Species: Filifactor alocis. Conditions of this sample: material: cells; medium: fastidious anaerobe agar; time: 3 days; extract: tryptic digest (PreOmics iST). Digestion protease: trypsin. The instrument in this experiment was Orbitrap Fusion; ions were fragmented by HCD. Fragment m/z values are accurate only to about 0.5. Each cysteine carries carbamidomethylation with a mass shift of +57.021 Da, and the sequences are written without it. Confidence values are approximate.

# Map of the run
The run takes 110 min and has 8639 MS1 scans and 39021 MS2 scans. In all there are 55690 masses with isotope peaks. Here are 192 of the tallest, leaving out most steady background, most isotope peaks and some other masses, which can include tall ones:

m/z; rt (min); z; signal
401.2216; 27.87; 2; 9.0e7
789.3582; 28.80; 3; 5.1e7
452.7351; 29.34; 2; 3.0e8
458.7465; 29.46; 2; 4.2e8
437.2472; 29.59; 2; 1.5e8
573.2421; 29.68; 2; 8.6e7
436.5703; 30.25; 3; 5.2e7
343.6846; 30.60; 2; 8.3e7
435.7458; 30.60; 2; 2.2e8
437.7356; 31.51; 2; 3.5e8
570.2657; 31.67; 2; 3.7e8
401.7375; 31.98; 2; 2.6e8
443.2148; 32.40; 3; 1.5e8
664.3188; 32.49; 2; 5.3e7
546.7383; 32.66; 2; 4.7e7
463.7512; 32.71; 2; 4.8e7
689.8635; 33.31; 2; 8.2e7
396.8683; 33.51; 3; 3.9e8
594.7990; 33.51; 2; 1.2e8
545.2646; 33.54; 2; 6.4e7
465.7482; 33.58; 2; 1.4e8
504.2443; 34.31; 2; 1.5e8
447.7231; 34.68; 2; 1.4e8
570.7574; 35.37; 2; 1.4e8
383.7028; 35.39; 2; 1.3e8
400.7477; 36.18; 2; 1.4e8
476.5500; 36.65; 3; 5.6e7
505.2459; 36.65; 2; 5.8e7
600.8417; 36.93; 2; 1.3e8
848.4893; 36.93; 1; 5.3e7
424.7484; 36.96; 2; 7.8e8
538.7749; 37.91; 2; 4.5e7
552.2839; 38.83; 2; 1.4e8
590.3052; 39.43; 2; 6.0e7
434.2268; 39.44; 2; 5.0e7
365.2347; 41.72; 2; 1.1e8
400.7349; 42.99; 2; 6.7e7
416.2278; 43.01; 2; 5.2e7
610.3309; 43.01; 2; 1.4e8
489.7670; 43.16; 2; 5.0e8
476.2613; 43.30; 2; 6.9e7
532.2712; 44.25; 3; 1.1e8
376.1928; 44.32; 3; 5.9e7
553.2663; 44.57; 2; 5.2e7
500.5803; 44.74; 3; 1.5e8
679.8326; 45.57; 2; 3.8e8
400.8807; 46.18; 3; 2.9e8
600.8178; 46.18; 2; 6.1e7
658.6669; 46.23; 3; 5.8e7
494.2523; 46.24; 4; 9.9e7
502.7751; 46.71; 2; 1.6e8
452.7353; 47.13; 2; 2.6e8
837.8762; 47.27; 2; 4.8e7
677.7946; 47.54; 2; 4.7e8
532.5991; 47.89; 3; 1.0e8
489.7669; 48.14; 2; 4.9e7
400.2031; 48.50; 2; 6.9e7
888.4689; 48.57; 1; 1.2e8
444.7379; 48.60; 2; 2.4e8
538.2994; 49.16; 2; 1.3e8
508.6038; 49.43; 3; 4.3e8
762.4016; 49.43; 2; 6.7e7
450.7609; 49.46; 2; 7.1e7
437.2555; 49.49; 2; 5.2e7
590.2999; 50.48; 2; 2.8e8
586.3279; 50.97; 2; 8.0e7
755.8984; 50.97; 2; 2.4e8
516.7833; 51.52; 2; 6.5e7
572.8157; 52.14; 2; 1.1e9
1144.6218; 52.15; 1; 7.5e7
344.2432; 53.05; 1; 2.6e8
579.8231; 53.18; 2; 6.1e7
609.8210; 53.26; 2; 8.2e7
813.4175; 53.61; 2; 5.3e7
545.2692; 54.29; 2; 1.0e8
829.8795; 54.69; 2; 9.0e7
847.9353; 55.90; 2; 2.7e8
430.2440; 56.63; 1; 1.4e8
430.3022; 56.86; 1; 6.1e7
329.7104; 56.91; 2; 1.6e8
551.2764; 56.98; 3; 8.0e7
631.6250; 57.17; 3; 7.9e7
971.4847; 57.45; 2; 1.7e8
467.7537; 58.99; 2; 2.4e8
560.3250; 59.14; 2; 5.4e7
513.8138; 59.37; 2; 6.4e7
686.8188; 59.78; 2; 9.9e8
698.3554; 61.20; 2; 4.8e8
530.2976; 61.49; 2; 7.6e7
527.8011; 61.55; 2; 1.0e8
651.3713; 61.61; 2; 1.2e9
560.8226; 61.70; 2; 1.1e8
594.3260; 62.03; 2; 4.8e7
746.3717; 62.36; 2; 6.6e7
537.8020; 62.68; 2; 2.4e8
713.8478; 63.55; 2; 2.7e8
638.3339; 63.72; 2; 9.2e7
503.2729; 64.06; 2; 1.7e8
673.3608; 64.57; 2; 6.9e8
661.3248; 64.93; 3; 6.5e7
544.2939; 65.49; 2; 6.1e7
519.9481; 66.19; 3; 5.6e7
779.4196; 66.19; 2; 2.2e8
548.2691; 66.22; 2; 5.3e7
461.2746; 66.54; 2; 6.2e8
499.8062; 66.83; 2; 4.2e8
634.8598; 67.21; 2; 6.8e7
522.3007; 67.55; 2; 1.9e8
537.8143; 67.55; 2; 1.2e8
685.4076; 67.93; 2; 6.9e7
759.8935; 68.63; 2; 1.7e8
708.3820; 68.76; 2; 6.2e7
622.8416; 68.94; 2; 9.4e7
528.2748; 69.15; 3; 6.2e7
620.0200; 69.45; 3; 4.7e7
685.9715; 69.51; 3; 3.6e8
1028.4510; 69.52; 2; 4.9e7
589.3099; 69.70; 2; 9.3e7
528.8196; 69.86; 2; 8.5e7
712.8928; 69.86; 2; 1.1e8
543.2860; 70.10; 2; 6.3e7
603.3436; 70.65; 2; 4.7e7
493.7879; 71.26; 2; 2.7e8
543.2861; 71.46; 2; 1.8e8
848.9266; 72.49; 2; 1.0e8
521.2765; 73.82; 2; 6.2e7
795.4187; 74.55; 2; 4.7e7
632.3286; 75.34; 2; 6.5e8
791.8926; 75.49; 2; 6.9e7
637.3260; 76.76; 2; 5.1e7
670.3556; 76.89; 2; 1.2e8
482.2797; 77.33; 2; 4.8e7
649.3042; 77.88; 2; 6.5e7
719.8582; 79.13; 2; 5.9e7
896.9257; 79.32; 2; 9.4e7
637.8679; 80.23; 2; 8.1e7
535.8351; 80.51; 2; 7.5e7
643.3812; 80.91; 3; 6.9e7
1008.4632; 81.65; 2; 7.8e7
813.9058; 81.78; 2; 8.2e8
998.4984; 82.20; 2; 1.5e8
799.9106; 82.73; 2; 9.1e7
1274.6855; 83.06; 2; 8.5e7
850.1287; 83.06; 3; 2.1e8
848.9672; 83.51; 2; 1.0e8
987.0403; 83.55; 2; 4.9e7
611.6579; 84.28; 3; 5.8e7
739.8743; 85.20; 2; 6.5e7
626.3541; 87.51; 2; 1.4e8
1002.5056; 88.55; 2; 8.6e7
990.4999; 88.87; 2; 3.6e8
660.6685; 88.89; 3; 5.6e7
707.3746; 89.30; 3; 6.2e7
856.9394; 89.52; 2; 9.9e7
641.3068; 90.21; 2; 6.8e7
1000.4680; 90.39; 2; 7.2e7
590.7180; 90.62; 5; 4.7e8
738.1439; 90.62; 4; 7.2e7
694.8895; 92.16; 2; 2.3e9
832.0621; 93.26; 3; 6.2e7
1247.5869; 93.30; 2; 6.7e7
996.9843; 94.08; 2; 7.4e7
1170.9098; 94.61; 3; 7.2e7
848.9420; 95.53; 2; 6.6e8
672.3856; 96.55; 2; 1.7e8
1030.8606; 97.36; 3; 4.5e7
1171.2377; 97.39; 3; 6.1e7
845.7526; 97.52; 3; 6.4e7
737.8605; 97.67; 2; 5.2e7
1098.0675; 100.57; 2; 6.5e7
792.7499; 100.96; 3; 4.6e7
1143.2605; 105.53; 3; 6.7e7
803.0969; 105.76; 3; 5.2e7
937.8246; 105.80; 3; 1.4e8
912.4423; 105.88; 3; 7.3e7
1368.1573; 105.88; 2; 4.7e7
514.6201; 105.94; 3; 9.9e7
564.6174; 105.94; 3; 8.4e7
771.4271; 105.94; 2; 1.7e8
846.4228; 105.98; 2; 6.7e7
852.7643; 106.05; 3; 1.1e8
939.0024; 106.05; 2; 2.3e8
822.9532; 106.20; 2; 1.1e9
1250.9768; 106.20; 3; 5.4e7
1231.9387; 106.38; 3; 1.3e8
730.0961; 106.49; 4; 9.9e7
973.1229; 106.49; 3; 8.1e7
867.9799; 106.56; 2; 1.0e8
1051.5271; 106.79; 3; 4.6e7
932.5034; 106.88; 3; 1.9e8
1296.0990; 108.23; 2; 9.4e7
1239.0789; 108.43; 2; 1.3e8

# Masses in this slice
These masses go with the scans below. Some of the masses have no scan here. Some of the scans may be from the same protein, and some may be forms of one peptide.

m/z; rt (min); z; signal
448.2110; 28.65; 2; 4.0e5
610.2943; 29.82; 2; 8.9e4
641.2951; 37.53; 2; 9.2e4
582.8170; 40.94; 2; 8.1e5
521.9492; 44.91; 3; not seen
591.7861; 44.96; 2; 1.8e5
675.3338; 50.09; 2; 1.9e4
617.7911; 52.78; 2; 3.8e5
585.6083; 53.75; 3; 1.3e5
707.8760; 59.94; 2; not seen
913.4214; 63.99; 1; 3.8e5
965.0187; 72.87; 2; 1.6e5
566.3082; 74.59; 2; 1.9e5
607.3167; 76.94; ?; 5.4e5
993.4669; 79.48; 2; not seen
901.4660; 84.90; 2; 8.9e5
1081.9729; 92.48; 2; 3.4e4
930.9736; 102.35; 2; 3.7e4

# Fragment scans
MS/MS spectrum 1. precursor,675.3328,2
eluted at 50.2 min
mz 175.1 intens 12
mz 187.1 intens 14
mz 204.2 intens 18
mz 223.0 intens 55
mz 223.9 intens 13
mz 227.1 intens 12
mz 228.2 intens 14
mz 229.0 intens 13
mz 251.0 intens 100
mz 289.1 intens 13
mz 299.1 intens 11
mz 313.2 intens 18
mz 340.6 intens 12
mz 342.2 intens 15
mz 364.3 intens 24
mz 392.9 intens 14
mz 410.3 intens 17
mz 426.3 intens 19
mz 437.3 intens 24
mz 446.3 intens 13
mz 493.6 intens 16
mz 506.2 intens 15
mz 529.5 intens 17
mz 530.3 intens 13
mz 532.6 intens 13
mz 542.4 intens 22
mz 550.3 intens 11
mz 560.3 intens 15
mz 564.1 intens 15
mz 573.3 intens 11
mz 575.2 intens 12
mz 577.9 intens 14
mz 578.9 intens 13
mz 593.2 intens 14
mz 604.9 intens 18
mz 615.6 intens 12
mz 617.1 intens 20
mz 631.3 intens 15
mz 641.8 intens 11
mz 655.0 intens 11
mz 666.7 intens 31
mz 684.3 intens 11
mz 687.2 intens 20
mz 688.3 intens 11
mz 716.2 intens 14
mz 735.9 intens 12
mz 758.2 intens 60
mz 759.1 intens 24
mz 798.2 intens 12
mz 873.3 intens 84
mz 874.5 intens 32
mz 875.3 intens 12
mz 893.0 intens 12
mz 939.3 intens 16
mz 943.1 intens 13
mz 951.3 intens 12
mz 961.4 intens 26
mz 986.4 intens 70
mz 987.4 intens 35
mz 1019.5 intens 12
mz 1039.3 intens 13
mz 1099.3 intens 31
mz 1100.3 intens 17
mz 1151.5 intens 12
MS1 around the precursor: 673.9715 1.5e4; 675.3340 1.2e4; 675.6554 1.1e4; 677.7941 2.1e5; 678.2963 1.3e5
Peak labels:
y1 +R 175.1
y2 +N 289.1
y3 +H 426.3
y4 +F 573.3
y5 +N 687.2
y6 +A 758.2
y7 +D 873.3
y7++ 437.3
y8 +I 986.4
y9 +I 1099.3
y9++ 550.3
b2 +SY 251.0
a2 223.0
y5 isotope 688.3
y6 isotope 759.1
y7 isotope 874.5
y8 isotope 987.4
y9 isotope 1100.3
Peptide: SYIIDANFHNR - 99%
From: DUF4259 domain-containing protein (HMPREF0389_01019, D6GQP4)

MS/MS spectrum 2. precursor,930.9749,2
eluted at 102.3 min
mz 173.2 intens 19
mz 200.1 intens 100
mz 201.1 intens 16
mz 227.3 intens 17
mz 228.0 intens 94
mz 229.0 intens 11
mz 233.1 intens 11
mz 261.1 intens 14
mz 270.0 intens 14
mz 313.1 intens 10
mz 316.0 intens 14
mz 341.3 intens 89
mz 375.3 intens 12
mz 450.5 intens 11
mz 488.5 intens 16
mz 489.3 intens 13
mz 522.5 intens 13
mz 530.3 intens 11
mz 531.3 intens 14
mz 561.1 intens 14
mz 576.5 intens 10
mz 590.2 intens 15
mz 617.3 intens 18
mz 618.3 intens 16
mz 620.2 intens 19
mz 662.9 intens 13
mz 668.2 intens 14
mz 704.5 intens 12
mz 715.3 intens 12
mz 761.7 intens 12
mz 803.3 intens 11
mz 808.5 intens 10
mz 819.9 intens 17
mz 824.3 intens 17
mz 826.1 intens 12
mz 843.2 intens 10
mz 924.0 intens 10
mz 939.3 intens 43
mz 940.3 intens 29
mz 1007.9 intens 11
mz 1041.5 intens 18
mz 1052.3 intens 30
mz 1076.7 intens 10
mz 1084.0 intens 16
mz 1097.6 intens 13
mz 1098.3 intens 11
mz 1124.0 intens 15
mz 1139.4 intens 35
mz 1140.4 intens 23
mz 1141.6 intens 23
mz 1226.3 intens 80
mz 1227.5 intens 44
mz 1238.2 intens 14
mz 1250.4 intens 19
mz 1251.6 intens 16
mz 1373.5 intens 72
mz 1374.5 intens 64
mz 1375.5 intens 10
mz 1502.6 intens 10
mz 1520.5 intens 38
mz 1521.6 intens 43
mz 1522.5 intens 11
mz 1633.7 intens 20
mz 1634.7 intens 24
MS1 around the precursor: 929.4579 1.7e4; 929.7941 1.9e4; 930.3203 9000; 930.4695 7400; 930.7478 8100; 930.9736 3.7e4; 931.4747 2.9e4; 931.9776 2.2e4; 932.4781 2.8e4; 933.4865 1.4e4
Peak labels:
y7 824.3
y8 +D 939.3
y9 +I 1052.3
y10 +S 1139.4
y11 +S 1226.3
y12 +F 1373.5
y13 +F 1520.5
y14 +L 1633.7
b2 +NI 228.0
b3 +L 341.3
y13-H2O 1502.6
y14-H2O++ 808.5
b5-H2O 617.3
a2 200.1
a3 313.1
y8 isotope 940.3
y10 isotope 1140.4
y11 isotope 1227.5
y12 isotope 1374.5
y13 isotope 1521.6
y14 isotope 1634.7
Peptide: NILFFSSIDSTNDFLK - 99%
From: Bifunctional ligase/repressor BirA (birA, D6GRD8)

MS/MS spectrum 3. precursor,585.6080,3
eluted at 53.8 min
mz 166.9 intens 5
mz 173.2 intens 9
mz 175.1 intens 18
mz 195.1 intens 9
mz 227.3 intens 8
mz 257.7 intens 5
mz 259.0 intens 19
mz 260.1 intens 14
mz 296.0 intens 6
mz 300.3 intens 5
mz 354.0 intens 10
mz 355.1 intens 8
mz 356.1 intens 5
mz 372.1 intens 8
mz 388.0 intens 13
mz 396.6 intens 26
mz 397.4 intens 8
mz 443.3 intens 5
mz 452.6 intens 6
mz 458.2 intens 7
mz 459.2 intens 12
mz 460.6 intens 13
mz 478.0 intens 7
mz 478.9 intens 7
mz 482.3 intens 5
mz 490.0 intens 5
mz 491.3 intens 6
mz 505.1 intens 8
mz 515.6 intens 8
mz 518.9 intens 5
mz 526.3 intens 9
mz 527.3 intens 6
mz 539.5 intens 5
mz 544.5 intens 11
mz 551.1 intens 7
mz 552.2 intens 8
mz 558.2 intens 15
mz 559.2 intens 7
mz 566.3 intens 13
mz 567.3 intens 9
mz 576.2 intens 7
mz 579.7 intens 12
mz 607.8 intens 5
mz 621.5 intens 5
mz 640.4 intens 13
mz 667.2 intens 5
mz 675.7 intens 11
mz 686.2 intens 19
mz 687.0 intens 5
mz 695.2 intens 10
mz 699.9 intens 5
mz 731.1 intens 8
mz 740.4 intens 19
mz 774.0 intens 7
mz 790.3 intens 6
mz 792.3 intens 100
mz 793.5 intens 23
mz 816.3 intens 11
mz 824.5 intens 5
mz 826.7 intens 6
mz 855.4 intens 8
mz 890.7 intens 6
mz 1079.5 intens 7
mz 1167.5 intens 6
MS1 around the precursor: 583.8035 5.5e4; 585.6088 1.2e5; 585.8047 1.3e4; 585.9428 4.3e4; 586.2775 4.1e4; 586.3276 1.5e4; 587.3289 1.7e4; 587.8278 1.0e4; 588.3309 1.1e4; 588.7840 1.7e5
Peak labels:
y1 +R 175.1
y4 +YID 566.3
y5 +E 695.2
y6 +P 792.3
y6++ 396.6
y7++ +K 460.6
y8++ +M 526.3
y10++ +LD 640.4
y11++ +A 675.7
y12++ +E 740.4
b8++ 482.3
b2-NH3 259.0
b3-NH3 388.0
b4-H2O 458.2
b4-NH3 459.2
b6-H2O 686.2
precursor-H2O+++ 579.7
b6-H2O isotope 687.0
Peptide: QM[Oxidation]EALDMKPEYIDR - 99%
From: FeS assembly ATPase SufC (sufC, D6GQY1)

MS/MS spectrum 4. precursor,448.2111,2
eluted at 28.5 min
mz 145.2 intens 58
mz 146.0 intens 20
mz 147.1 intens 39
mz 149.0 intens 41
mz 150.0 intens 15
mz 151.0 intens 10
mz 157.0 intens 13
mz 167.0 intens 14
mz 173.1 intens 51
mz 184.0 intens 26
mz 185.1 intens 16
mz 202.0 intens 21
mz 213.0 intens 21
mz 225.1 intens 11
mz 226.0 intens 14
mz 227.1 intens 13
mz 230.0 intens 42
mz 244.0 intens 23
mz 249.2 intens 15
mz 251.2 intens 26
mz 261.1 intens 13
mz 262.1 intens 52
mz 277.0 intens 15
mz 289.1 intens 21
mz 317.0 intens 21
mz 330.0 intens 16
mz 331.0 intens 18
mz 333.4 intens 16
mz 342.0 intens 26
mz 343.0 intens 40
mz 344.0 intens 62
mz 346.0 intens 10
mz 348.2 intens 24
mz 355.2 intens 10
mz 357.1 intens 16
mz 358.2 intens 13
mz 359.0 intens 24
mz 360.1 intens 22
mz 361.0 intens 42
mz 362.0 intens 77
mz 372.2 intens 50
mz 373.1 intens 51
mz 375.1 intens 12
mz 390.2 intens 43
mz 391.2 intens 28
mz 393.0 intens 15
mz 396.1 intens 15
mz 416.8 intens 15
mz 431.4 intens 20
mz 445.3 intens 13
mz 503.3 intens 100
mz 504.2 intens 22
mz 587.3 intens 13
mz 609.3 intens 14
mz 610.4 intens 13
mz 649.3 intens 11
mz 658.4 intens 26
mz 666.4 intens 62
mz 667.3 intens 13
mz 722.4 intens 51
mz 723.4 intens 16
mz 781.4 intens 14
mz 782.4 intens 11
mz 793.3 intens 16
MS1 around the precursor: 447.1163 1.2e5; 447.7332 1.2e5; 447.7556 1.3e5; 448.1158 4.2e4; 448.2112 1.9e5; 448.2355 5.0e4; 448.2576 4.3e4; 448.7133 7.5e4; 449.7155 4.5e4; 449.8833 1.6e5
Peak labels:
y1 +K 147.1
y2 +D 262.1
y3 +Q 390.2
y4 +L 503.3
y5 +Y 666.4
y6 +D 781.4
b2 +ND 230.0
b3 +Y 393.0
y5-NH3 649.3
b2-NH3 213.0
b3-H2O 375.1
a2 202.0
y4 isotope 504.2
y5 isotope 667.3
Peptide: NDYLQDK - 95%
From: Pyrroline-5-carboxylate reductase (proC, D6GRB4)

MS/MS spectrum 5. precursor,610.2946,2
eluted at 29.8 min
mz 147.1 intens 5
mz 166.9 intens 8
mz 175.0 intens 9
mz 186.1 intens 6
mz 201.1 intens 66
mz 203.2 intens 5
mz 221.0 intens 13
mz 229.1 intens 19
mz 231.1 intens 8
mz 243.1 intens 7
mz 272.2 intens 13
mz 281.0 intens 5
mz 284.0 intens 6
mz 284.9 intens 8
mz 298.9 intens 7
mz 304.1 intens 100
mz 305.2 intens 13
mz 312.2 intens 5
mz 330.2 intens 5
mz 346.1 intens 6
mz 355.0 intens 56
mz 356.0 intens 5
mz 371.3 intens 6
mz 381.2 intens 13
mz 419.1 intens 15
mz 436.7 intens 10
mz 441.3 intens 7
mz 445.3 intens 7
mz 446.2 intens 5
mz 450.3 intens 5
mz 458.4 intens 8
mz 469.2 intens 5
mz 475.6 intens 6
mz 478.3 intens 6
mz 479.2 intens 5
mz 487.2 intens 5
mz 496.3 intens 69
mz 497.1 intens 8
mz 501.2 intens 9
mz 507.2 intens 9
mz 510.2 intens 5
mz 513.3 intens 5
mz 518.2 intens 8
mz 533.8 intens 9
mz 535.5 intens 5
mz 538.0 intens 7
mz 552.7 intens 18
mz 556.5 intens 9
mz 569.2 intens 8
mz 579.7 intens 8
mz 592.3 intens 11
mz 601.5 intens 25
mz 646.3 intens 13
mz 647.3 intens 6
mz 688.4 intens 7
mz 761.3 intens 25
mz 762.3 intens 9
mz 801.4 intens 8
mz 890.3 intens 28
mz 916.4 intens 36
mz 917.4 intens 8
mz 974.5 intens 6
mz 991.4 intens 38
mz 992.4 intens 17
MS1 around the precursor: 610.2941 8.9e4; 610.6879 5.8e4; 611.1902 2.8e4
Peak labels:
y1 +R 175.0
y2 +E 304.1
y3 +D 419.1
y4 +V 518.2
y5 +K 646.3
y6 +D 761.3
y6++ 381.2
y7 +E 890.3
y8 +T 991.4
y8++ 496.3
y9++ +I 552.7
b2 +DI 229.1
b3 +T 330.2
b7 801.4
b8 +D 916.4
y4-NH3 501.2
y7-H2O++ 436.7
b3-H2O 312.2
b4-H2O 441.3
a2 201.1
precursor-H2O++ 601.5
y5 isotope 647.3
y6 isotope 762.3
b8 isotope 917.4
y8 isotope 992.4
Peptide: DITEDKVDER - 99%
From: FeS assembly ATPase SufC (sufC, D6GQY1)

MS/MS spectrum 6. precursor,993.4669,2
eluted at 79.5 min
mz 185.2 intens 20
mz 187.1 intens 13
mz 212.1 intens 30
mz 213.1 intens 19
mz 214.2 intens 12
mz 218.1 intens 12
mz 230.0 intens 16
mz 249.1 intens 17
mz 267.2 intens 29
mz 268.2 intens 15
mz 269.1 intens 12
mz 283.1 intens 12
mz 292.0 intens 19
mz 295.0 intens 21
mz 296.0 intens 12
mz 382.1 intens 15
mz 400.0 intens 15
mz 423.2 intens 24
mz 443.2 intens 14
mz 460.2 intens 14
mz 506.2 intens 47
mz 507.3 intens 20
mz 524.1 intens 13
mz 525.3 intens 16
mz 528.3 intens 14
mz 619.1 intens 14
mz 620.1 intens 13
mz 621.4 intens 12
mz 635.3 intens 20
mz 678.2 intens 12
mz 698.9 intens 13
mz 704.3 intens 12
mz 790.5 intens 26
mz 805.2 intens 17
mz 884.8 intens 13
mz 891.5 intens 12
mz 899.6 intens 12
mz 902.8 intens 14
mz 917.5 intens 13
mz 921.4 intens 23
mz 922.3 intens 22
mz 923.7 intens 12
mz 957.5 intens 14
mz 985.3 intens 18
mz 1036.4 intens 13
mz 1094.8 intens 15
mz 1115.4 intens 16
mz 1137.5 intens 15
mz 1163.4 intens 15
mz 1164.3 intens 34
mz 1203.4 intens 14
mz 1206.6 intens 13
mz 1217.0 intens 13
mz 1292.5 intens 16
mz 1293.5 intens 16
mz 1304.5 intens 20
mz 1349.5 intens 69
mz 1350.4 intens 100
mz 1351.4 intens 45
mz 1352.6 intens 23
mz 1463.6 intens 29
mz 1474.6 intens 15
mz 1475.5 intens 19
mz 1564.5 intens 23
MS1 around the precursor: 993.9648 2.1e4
Peak labels:
y2 +AK 218.1
y4 +EI 460.2
y7 +NSE 790.5
y8 +M 921.4
y10 +EI 1163.4
y12 +GE 1349.5
b2 +MY 295.0
b3 +Q 423.2
b4 +T 524.1
y4-NH3 443.2
b4-H2O 506.2
b5-H2O 619.1
b7-H2O 805.2
a2 267.2
y11 or b11-H2O 1292.5
Peptide: MYQTIGEEIMNSEEIAK - 99%
From: Uncharacterized protein (HMPREF0389_01234, D6GSZ7)

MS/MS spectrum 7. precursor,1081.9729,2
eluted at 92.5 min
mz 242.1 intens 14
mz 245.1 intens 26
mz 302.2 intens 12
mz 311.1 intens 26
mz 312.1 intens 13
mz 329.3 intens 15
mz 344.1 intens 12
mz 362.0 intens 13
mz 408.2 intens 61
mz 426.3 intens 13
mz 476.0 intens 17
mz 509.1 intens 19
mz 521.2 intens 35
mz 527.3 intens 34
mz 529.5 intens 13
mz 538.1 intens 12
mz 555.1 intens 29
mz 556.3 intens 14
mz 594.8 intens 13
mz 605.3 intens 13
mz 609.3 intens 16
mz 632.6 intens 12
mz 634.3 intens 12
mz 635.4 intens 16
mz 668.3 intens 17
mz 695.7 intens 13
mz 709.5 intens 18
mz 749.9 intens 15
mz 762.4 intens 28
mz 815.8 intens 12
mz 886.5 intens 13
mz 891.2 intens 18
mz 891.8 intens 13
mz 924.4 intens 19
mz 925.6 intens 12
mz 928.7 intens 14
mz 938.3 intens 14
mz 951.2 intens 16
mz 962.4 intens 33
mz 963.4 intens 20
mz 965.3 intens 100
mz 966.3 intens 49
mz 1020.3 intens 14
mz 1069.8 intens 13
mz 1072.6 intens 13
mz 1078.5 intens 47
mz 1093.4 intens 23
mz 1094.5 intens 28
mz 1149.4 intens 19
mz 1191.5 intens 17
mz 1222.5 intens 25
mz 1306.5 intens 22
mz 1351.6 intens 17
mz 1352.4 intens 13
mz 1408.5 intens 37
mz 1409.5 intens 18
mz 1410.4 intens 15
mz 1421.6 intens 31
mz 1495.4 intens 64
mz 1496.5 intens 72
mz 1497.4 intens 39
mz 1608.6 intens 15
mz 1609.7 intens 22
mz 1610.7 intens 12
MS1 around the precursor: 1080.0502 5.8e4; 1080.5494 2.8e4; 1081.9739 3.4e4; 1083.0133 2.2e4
Peak labels:
y4 521.2
y5 +L 634.3
y6 +Q 762.4
y7 +E 891.2
y8 +A 962.4
y9 +M 1093.4
y10 +E 1222.5
y11 +E 1351.6
y12 +G 1408.5
y13 +S 1495.4
y14 +I 1608.6
b2 +ED 245.1
b3 +Y 408.2
b4 +F 555.1
b5 +I 668.3
a4 527.3
b4 isotope 556.3
y8 isotope 963.4
y12 isotope 1409.5
y13 isotope 1496.5
Peptide: EDYFISGEEMAEQLNMTR - 99%
From: Bifunctional ligase/repressor BirA (birA, D6GRD8)

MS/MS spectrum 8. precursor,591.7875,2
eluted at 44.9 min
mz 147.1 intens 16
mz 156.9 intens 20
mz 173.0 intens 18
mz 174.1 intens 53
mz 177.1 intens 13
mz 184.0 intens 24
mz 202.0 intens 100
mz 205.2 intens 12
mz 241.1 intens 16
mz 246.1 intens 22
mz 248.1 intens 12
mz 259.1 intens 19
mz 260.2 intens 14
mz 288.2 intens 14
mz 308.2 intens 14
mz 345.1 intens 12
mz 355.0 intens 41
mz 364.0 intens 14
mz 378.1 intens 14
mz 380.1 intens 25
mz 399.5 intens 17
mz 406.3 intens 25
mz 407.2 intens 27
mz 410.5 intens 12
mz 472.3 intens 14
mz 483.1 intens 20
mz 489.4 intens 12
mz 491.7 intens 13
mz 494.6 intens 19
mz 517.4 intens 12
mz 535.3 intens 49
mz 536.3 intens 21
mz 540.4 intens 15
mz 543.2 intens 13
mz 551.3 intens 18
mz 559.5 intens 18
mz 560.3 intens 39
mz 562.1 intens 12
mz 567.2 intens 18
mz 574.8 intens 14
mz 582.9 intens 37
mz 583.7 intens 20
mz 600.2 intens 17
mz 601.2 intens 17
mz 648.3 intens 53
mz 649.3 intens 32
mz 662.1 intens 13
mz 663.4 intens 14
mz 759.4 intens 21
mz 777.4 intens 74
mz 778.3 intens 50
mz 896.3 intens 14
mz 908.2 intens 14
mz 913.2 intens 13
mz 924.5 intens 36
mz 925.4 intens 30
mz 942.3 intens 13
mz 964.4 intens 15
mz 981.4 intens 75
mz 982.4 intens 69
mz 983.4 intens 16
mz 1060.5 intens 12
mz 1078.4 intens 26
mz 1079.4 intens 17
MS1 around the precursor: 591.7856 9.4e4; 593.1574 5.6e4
Peak labels:
y1 +K 147.1
y2 +T 248.1
y5 +ESA 535.3
y6 +I 648.3
y8 +FE 924.5
y9 +G 981.4
b2 +NS 202.0
b3 +G 259.1
y9-NH3 964.4
b2-H2O 184.0
b3-H2O 241.1
a2 174.1
a4 378.1
y4 or b4 406.3
b7-H2O or y7-H2O 759.4
y7 or b7 777.4
precursor-H2O++ 582.9
y5 isotope 536.3
Peptide: NSGFEIESATK - 99%
From: Bifunctional ligase/repressor BirA (birA, D6GRD8)

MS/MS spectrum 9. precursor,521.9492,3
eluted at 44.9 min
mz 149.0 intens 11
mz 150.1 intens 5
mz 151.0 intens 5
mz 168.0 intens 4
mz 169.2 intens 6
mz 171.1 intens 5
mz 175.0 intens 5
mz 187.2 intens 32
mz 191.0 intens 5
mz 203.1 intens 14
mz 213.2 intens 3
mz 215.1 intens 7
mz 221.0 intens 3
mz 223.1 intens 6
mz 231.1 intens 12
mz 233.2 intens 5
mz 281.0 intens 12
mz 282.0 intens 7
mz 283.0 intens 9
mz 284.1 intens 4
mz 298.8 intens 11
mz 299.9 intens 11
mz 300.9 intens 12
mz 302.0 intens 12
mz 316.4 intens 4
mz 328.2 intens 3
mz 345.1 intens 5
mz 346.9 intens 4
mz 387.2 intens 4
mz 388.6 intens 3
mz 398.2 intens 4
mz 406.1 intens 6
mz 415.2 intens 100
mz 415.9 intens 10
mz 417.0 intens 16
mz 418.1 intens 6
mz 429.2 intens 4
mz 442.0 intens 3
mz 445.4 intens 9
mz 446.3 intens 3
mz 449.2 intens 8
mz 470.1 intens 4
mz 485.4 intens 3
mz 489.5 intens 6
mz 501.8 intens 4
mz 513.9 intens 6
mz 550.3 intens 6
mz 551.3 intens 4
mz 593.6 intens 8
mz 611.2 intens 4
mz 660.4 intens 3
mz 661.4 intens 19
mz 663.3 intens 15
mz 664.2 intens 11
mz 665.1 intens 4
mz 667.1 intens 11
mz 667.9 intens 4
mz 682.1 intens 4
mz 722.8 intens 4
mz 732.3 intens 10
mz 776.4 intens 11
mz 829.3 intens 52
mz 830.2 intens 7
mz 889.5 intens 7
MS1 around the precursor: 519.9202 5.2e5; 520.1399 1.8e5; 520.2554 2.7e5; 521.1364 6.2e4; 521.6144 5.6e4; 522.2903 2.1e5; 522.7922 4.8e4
Peak labels:
y1 +R 175.0
y3 +HH 449.2
y4 +T 550.3
y5 +I 663.3
y6 +I 776.4
y7 +L 889.5
y7++ 445.4
y8++ +L 501.8
y11++ +ENS 667.1
b2 +TE 231.1
a2 203.1
Peptide: TEENSLLIITHHR with an M+1 precursor - 90%
From: FeS assembly ATPase SufC (sufC, D6GQY1)

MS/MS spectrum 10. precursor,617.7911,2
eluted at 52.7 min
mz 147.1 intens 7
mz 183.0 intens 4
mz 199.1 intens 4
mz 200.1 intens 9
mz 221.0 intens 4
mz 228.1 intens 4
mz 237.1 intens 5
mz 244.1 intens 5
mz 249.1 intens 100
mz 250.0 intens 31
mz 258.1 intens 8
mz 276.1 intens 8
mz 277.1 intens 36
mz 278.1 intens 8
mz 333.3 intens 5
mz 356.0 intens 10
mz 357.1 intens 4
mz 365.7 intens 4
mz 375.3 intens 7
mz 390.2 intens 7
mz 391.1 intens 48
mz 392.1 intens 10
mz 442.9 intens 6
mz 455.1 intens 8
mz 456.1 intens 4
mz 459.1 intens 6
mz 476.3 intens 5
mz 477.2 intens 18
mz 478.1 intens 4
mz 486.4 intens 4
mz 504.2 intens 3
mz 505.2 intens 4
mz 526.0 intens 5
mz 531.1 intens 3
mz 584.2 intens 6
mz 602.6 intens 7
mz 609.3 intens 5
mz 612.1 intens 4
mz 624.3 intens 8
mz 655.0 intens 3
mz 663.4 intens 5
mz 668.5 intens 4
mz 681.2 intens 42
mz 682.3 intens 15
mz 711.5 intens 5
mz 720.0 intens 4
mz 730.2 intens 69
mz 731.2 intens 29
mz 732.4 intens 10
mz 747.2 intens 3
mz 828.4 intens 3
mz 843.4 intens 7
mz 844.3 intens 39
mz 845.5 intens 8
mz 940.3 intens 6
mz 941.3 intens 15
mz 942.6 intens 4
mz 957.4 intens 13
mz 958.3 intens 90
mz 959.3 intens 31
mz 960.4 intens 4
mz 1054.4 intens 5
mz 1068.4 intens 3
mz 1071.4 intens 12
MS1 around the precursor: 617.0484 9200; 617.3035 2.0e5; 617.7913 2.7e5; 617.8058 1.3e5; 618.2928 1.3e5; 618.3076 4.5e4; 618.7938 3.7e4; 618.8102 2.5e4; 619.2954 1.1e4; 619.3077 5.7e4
Peak labels:
y1 +K 147.1
y2 +E 276.1
y4 +GG 390.2
y5 +S 477.2
y6 +F 624.3
y7 +G 681.2
y8 +Y 844.3
y9 +N 958.3
b2 +YL 277.1
b3 +N 391.1
y2-H2O 258.1
y5-H2O 459.1
y9-H2O 940.3
y10-NH3 1054.4
a2 249.1
b9-H2O or y9-NH3 941.3
y10 or b10-NH3 1071.4
b3 isotope 392.1
y5 isotope 478.1
y7 isotope 682.3
Peptide: YLNYGFSGGEK - 99%
From: FeS assembly ATPase SufC (sufC, D6GQY1)

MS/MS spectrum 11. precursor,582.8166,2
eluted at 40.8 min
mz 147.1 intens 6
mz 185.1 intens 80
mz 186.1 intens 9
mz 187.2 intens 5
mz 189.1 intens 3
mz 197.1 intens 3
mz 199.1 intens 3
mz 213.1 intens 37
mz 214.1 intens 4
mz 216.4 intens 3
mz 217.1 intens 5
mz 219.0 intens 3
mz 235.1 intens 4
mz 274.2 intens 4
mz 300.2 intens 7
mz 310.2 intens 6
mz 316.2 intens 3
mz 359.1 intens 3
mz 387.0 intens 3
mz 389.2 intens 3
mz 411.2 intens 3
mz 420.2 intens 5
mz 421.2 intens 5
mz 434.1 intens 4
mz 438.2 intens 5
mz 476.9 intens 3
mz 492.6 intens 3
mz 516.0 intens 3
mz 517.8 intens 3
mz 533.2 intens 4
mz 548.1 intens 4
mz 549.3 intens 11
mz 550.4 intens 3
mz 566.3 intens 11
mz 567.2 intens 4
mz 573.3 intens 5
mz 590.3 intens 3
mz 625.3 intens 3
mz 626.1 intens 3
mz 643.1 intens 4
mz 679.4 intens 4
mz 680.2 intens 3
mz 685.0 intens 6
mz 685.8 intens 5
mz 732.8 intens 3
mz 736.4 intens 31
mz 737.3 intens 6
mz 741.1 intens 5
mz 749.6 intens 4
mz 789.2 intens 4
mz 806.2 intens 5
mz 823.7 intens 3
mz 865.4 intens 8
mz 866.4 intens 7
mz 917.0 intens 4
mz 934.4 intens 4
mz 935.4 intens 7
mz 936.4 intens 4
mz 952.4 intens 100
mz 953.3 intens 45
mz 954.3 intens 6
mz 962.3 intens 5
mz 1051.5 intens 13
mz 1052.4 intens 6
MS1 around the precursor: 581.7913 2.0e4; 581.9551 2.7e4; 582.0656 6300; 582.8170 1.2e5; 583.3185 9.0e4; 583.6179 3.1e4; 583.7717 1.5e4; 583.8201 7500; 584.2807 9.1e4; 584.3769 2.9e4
Peak labels:
y1 +K 147.1
y2 +Y 310.2
y3 +Q 438.2
y4 +Q 566.3
y5 +I 679.4
y6 +G 736.4
y7 +E 865.4
y8 +S 952.4
y9 +V 1051.5
b2 +IV 213.1
b3 +S 300.2
y3-H2O 420.2
y4-NH3 549.3
y8-H2O 934.4
y8-NH3 935.4
b4-H2O 411.2
a2 185.1
y4-NH3 isotope 550.4
y4 isotope 567.2
y6 isotope 737.3
y8-NH3 isotope 936.4
y8 isotope 953.3
y9 isotope 1052.4
Peptide: IVSEGIQQYK - 99%
From: FeS assembly ATPase SufC (sufC, D6GQY1)

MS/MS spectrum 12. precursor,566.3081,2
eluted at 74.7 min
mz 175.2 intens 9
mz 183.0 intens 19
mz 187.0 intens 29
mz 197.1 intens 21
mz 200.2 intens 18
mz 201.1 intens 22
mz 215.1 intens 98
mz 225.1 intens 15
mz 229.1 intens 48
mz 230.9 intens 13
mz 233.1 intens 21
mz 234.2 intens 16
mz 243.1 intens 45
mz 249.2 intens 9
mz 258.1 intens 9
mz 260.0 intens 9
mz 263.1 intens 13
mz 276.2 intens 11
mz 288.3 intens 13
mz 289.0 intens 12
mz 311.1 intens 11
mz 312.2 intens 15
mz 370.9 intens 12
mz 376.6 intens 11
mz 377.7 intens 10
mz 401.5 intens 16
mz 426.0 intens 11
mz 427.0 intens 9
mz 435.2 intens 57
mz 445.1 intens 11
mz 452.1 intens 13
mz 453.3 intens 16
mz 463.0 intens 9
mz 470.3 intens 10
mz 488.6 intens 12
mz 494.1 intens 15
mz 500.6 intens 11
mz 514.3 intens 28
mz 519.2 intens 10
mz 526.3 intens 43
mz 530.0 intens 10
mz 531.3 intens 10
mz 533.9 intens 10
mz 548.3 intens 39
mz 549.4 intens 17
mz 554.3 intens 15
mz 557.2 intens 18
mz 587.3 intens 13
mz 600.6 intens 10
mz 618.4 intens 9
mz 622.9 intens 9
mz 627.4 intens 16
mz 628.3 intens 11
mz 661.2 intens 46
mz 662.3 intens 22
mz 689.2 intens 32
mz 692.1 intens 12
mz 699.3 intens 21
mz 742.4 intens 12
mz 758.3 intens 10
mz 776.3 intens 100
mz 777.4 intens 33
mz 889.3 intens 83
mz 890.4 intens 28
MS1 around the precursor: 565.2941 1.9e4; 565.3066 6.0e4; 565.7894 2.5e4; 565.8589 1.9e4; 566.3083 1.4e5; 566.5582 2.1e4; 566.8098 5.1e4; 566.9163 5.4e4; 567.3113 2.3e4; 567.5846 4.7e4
Peak labels:
y3 +CQK 435.2
y4 +L 548.3
y5 +L 661.2
y6 +D 776.3
y7 +I 889.3
b2 +EI 243.1
y2-NH3 258.1
b2-H2O 225.1
b4-H2O 453.3
a2 215.1
precursor-H2O++ 557.2
y4 isotope 549.4
y5 isotope 662.3
y6 isotope 777.4
y7 isotope 890.4
Peptide: EIIDLLCQK - 99%
From: Bifunctional ligase/repressor BirA (birA, D6GRD8)

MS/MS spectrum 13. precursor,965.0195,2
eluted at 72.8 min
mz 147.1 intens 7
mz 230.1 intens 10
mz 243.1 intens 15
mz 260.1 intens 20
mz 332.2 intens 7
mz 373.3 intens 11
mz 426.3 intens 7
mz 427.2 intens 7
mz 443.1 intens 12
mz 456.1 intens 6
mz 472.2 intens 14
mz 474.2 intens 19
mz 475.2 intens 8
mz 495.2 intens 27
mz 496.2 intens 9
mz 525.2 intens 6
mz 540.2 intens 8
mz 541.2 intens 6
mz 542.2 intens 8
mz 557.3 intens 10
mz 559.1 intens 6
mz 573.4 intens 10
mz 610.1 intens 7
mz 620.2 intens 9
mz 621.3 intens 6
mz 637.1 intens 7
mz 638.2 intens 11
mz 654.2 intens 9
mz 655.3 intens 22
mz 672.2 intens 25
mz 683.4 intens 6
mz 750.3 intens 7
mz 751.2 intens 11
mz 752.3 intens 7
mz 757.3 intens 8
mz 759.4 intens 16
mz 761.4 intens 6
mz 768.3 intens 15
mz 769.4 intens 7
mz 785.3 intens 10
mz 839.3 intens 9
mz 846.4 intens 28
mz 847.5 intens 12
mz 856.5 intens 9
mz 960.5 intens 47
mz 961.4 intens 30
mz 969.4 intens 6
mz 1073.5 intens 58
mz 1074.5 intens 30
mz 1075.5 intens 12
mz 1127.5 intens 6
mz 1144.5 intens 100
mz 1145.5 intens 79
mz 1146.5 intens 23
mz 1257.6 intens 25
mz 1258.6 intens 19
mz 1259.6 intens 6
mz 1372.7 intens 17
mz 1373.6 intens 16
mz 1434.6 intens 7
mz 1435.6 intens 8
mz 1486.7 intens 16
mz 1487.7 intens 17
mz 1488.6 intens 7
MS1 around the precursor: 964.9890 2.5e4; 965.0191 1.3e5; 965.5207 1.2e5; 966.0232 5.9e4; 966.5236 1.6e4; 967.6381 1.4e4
Peak labels:
y1 +K 147.1
y2 +L 260.1
y3 +I 373.3
y4 +T 474.2
y5 +V 573.4
y7 +GE 759.4
y8 +S 846.4
y9 +N 960.5
y10 +L 1073.5
y11 +A 1144.5
y12 +I 1257.6
y13 +D 1372.7
y14 +N 1486.7
b4 443.1
b5 +N 557.3
b6 +D 672.2
b7 +I 785.3
b8 +A 856.5
b9 +L 969.4
y2-NH3 243.1
y11-NH3 1127.5
y12-H2O++ 620.2
b4-NH3 426.3
b5-NH3 540.2
b6-H2O 654.2
b6-NH3 655.3
b7-NH3 768.3
b8-NH3 839.3
a7 757.3
y4 isotope 475.2
b7-NH3 isotope 769.4
y8 isotope 847.5
y9 isotope 961.4
y10 isotope 1074.5
y11 isotope 1145.5
y12 isotope 1258.6
y13 isotope 1373.6
y14 isotope 1487.7
Peptide: LSNQNDIALNSGEVTILK - 99%
From: Bifunctional ligase/repressor BirA (birA, D6GRD8)

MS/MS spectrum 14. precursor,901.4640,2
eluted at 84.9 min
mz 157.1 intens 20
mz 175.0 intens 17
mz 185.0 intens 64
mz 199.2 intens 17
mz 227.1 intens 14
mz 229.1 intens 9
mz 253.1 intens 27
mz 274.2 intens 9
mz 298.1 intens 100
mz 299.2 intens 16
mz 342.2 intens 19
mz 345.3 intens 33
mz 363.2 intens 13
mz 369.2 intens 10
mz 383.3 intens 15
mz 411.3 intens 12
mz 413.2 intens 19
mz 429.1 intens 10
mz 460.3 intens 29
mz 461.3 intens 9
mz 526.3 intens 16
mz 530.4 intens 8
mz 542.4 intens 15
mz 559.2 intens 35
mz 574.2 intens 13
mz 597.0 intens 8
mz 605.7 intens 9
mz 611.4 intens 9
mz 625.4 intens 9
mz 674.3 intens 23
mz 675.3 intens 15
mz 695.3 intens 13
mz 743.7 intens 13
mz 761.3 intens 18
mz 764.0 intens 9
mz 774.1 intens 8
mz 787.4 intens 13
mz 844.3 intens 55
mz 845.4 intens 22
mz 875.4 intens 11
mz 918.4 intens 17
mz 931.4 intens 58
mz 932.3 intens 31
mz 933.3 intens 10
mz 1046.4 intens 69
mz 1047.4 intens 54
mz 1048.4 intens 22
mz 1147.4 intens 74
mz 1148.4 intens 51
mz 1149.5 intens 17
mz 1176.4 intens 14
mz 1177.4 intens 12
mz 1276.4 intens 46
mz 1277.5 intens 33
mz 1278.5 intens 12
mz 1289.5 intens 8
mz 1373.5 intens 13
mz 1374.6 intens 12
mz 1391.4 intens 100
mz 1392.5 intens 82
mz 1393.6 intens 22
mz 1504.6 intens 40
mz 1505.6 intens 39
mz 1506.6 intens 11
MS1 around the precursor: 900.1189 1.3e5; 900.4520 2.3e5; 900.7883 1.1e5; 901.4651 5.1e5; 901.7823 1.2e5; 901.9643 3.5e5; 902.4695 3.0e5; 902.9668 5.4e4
Peak labels:
y1 +R 175.0
y3 +AV 345.3
y5 +VD 559.2
y6 +D 674.3
y7 +L 787.4
y8 +G 844.3
y9 +S 931.4
y10 +D 1046.4
y11 +T 1147.4
y11++ 574.2
y12 +E 1276.4
y13 +D 1391.4
y14 +L 1504.6
b2 +LA 185.0
b3 +I 298.1
b4 +L 411.3
b5 +D 526.3
y13-H2O 1373.5
a2 157.1
y8 isotope 845.4
y9 isotope 932.3
y10 isotope 1047.4
y11 isotope 1148.4
y12 isotope 1277.5
y13-H2O isotope 1374.6
y13 isotope 1392.5
y14 isotope 1505.6
Peptide: LAILDETDSGLDVDAVR - 99%
From: FeS assembly ATPase SufC (sufC, D6GQY1)

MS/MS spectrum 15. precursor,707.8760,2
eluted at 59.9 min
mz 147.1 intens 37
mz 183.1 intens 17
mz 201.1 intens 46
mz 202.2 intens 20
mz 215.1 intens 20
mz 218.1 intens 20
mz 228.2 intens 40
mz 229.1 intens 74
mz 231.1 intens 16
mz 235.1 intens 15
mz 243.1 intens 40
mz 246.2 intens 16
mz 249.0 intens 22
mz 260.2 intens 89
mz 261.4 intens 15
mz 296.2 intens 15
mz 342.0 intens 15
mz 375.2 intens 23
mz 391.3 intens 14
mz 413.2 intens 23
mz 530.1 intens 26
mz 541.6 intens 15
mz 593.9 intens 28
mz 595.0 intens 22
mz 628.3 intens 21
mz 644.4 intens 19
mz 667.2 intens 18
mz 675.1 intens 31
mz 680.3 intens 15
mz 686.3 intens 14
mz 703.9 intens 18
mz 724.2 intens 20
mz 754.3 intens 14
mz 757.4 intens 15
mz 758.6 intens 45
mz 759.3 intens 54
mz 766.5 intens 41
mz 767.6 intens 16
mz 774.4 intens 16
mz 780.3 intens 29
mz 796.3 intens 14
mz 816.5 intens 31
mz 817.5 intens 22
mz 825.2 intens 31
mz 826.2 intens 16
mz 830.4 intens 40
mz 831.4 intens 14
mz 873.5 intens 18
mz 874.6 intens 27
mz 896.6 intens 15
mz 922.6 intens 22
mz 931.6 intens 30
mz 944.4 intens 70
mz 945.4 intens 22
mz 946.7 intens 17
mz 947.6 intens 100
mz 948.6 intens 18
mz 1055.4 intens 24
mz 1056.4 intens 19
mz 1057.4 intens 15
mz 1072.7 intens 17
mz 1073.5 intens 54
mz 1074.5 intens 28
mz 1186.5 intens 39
Peak labels:
y1 +K 147.1
y2 +A 218.1
y6 644.4
y8 +GE 830.4
y9 +N 944.4
y10 +E 1073.5
y11 +I 1186.5
y11++ 593.9
b2 +EV 229.1
b3 +I 342.0
b7-NH3 754.3
a2 201.1
y8 isotope 831.4
y9 isotope 945.4
y10 isotope 1074.5
Peptide: EVIENGEDLVVAK - 95%
From: DUF4259 domain-containing protein (HMPREF0389_01019, D6GQP4)

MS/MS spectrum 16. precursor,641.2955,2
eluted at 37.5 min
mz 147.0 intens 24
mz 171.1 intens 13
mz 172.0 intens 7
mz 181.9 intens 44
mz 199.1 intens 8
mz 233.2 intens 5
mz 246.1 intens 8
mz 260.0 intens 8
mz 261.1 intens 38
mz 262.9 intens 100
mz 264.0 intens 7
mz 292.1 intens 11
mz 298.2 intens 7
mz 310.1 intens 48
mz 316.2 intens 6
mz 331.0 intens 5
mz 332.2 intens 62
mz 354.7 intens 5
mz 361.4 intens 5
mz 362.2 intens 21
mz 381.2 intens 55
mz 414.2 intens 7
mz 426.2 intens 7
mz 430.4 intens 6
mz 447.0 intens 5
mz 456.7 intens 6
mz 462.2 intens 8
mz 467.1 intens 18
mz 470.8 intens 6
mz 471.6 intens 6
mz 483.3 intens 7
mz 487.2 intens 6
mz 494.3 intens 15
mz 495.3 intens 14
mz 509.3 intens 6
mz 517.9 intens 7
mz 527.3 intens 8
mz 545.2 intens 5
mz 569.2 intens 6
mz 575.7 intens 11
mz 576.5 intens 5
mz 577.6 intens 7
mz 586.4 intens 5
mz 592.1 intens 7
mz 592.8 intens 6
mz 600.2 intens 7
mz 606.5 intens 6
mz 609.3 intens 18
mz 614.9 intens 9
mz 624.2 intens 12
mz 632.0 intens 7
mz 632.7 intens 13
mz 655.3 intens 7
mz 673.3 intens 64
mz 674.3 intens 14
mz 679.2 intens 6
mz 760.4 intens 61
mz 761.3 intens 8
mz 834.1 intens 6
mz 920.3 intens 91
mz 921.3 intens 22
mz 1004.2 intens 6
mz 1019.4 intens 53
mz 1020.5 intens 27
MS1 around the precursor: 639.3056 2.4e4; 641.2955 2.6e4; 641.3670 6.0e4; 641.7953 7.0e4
Peak labels:
y1 +K 147.0
y2 +I 260.0
y3 +T 361.4
y4 +T 462.2
y7 +PGG 673.3
y8 +S 760.4
y8++ 381.2
y9 +C 920.3
y10 +V 1019.4
b2 +DM[Oxidation] 262.9
b3 +V 362.2
b5 +CS 609.3
y7-H2O 655.3
b10-H2O 1004.2
a4 494.3
y7 isotope 674.3
y8 isotope 761.3
y10 isotope 1020.5
Peptide: DM[Oxidation]VCSPGGTTIK - 99%
From: Pyrroline-5-carboxylate reductase (proC, D6GRB4)

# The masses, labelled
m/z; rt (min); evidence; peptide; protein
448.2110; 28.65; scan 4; NDYLQDK; proC
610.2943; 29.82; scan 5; DITEDKVDER; sufC
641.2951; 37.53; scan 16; DM[Oxidation]VCSPGGTTIK; proC
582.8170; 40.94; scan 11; IVSEGIQQYK; sufC
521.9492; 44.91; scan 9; TEENSLLIITHHR with an M+1 precursor; sufC
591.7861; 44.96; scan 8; NSGFEIESATK; birA
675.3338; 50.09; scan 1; SYIIDANFHNR; DUF4259 domain-containing protein (D6GQP4)
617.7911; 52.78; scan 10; YLNYGFSGGEK; sufC
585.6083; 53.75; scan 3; QM[Oxidation]EALDMKPEYIDR; sufC
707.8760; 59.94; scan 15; EVIENGEDLVVAK; DUF4259 domain-containing protein (D6GQP4)
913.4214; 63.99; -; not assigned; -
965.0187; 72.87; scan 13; LSNQNDIALNSGEVTILK; birA
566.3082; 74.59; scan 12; EIIDLLCQK; birA
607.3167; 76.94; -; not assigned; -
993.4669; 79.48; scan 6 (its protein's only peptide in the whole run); MYQTIGEEIMNSEEIAK; Uncharacterized protein (D6GSZ7) (rests on one peptide)
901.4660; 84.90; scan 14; LAILDETDSGLDVDAVR; sufC
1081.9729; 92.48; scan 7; EDYFISGEEMAEQLNMTR; birA
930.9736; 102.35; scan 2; NILFFSSIDSTNDFLK; birA

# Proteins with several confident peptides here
- Scans 1 and 15: 2 peptides of DUF4259 domain-containing protein (HMPREF0389_01019, D6GQP4). These scans cover residues 74-86 and 183-193 of its 300 residues.
- Scans 2, 7, 8, 12 and 13: 5 peptides of Bifunctional ligase/repressor BirA (birA, D6GRD8). These scans cover residues 9-35, 47-57, 86-101 and 304-321 of its 322 residues.
- Scans 3, 5, 9, 10, 11 and 14: 6 peptides of FeS assembly ATPase SufC (sufC, D6GQY1). These scans cover residues 70-79, 127-151 and 166-205 of its 251 residues.
- Scans 4 and 16: 2 peptides of Pyrroline-5-carboxylate reductase (proC, D6GRB4). These scans cover residues 135-141 and 226-237 of its 265 residues.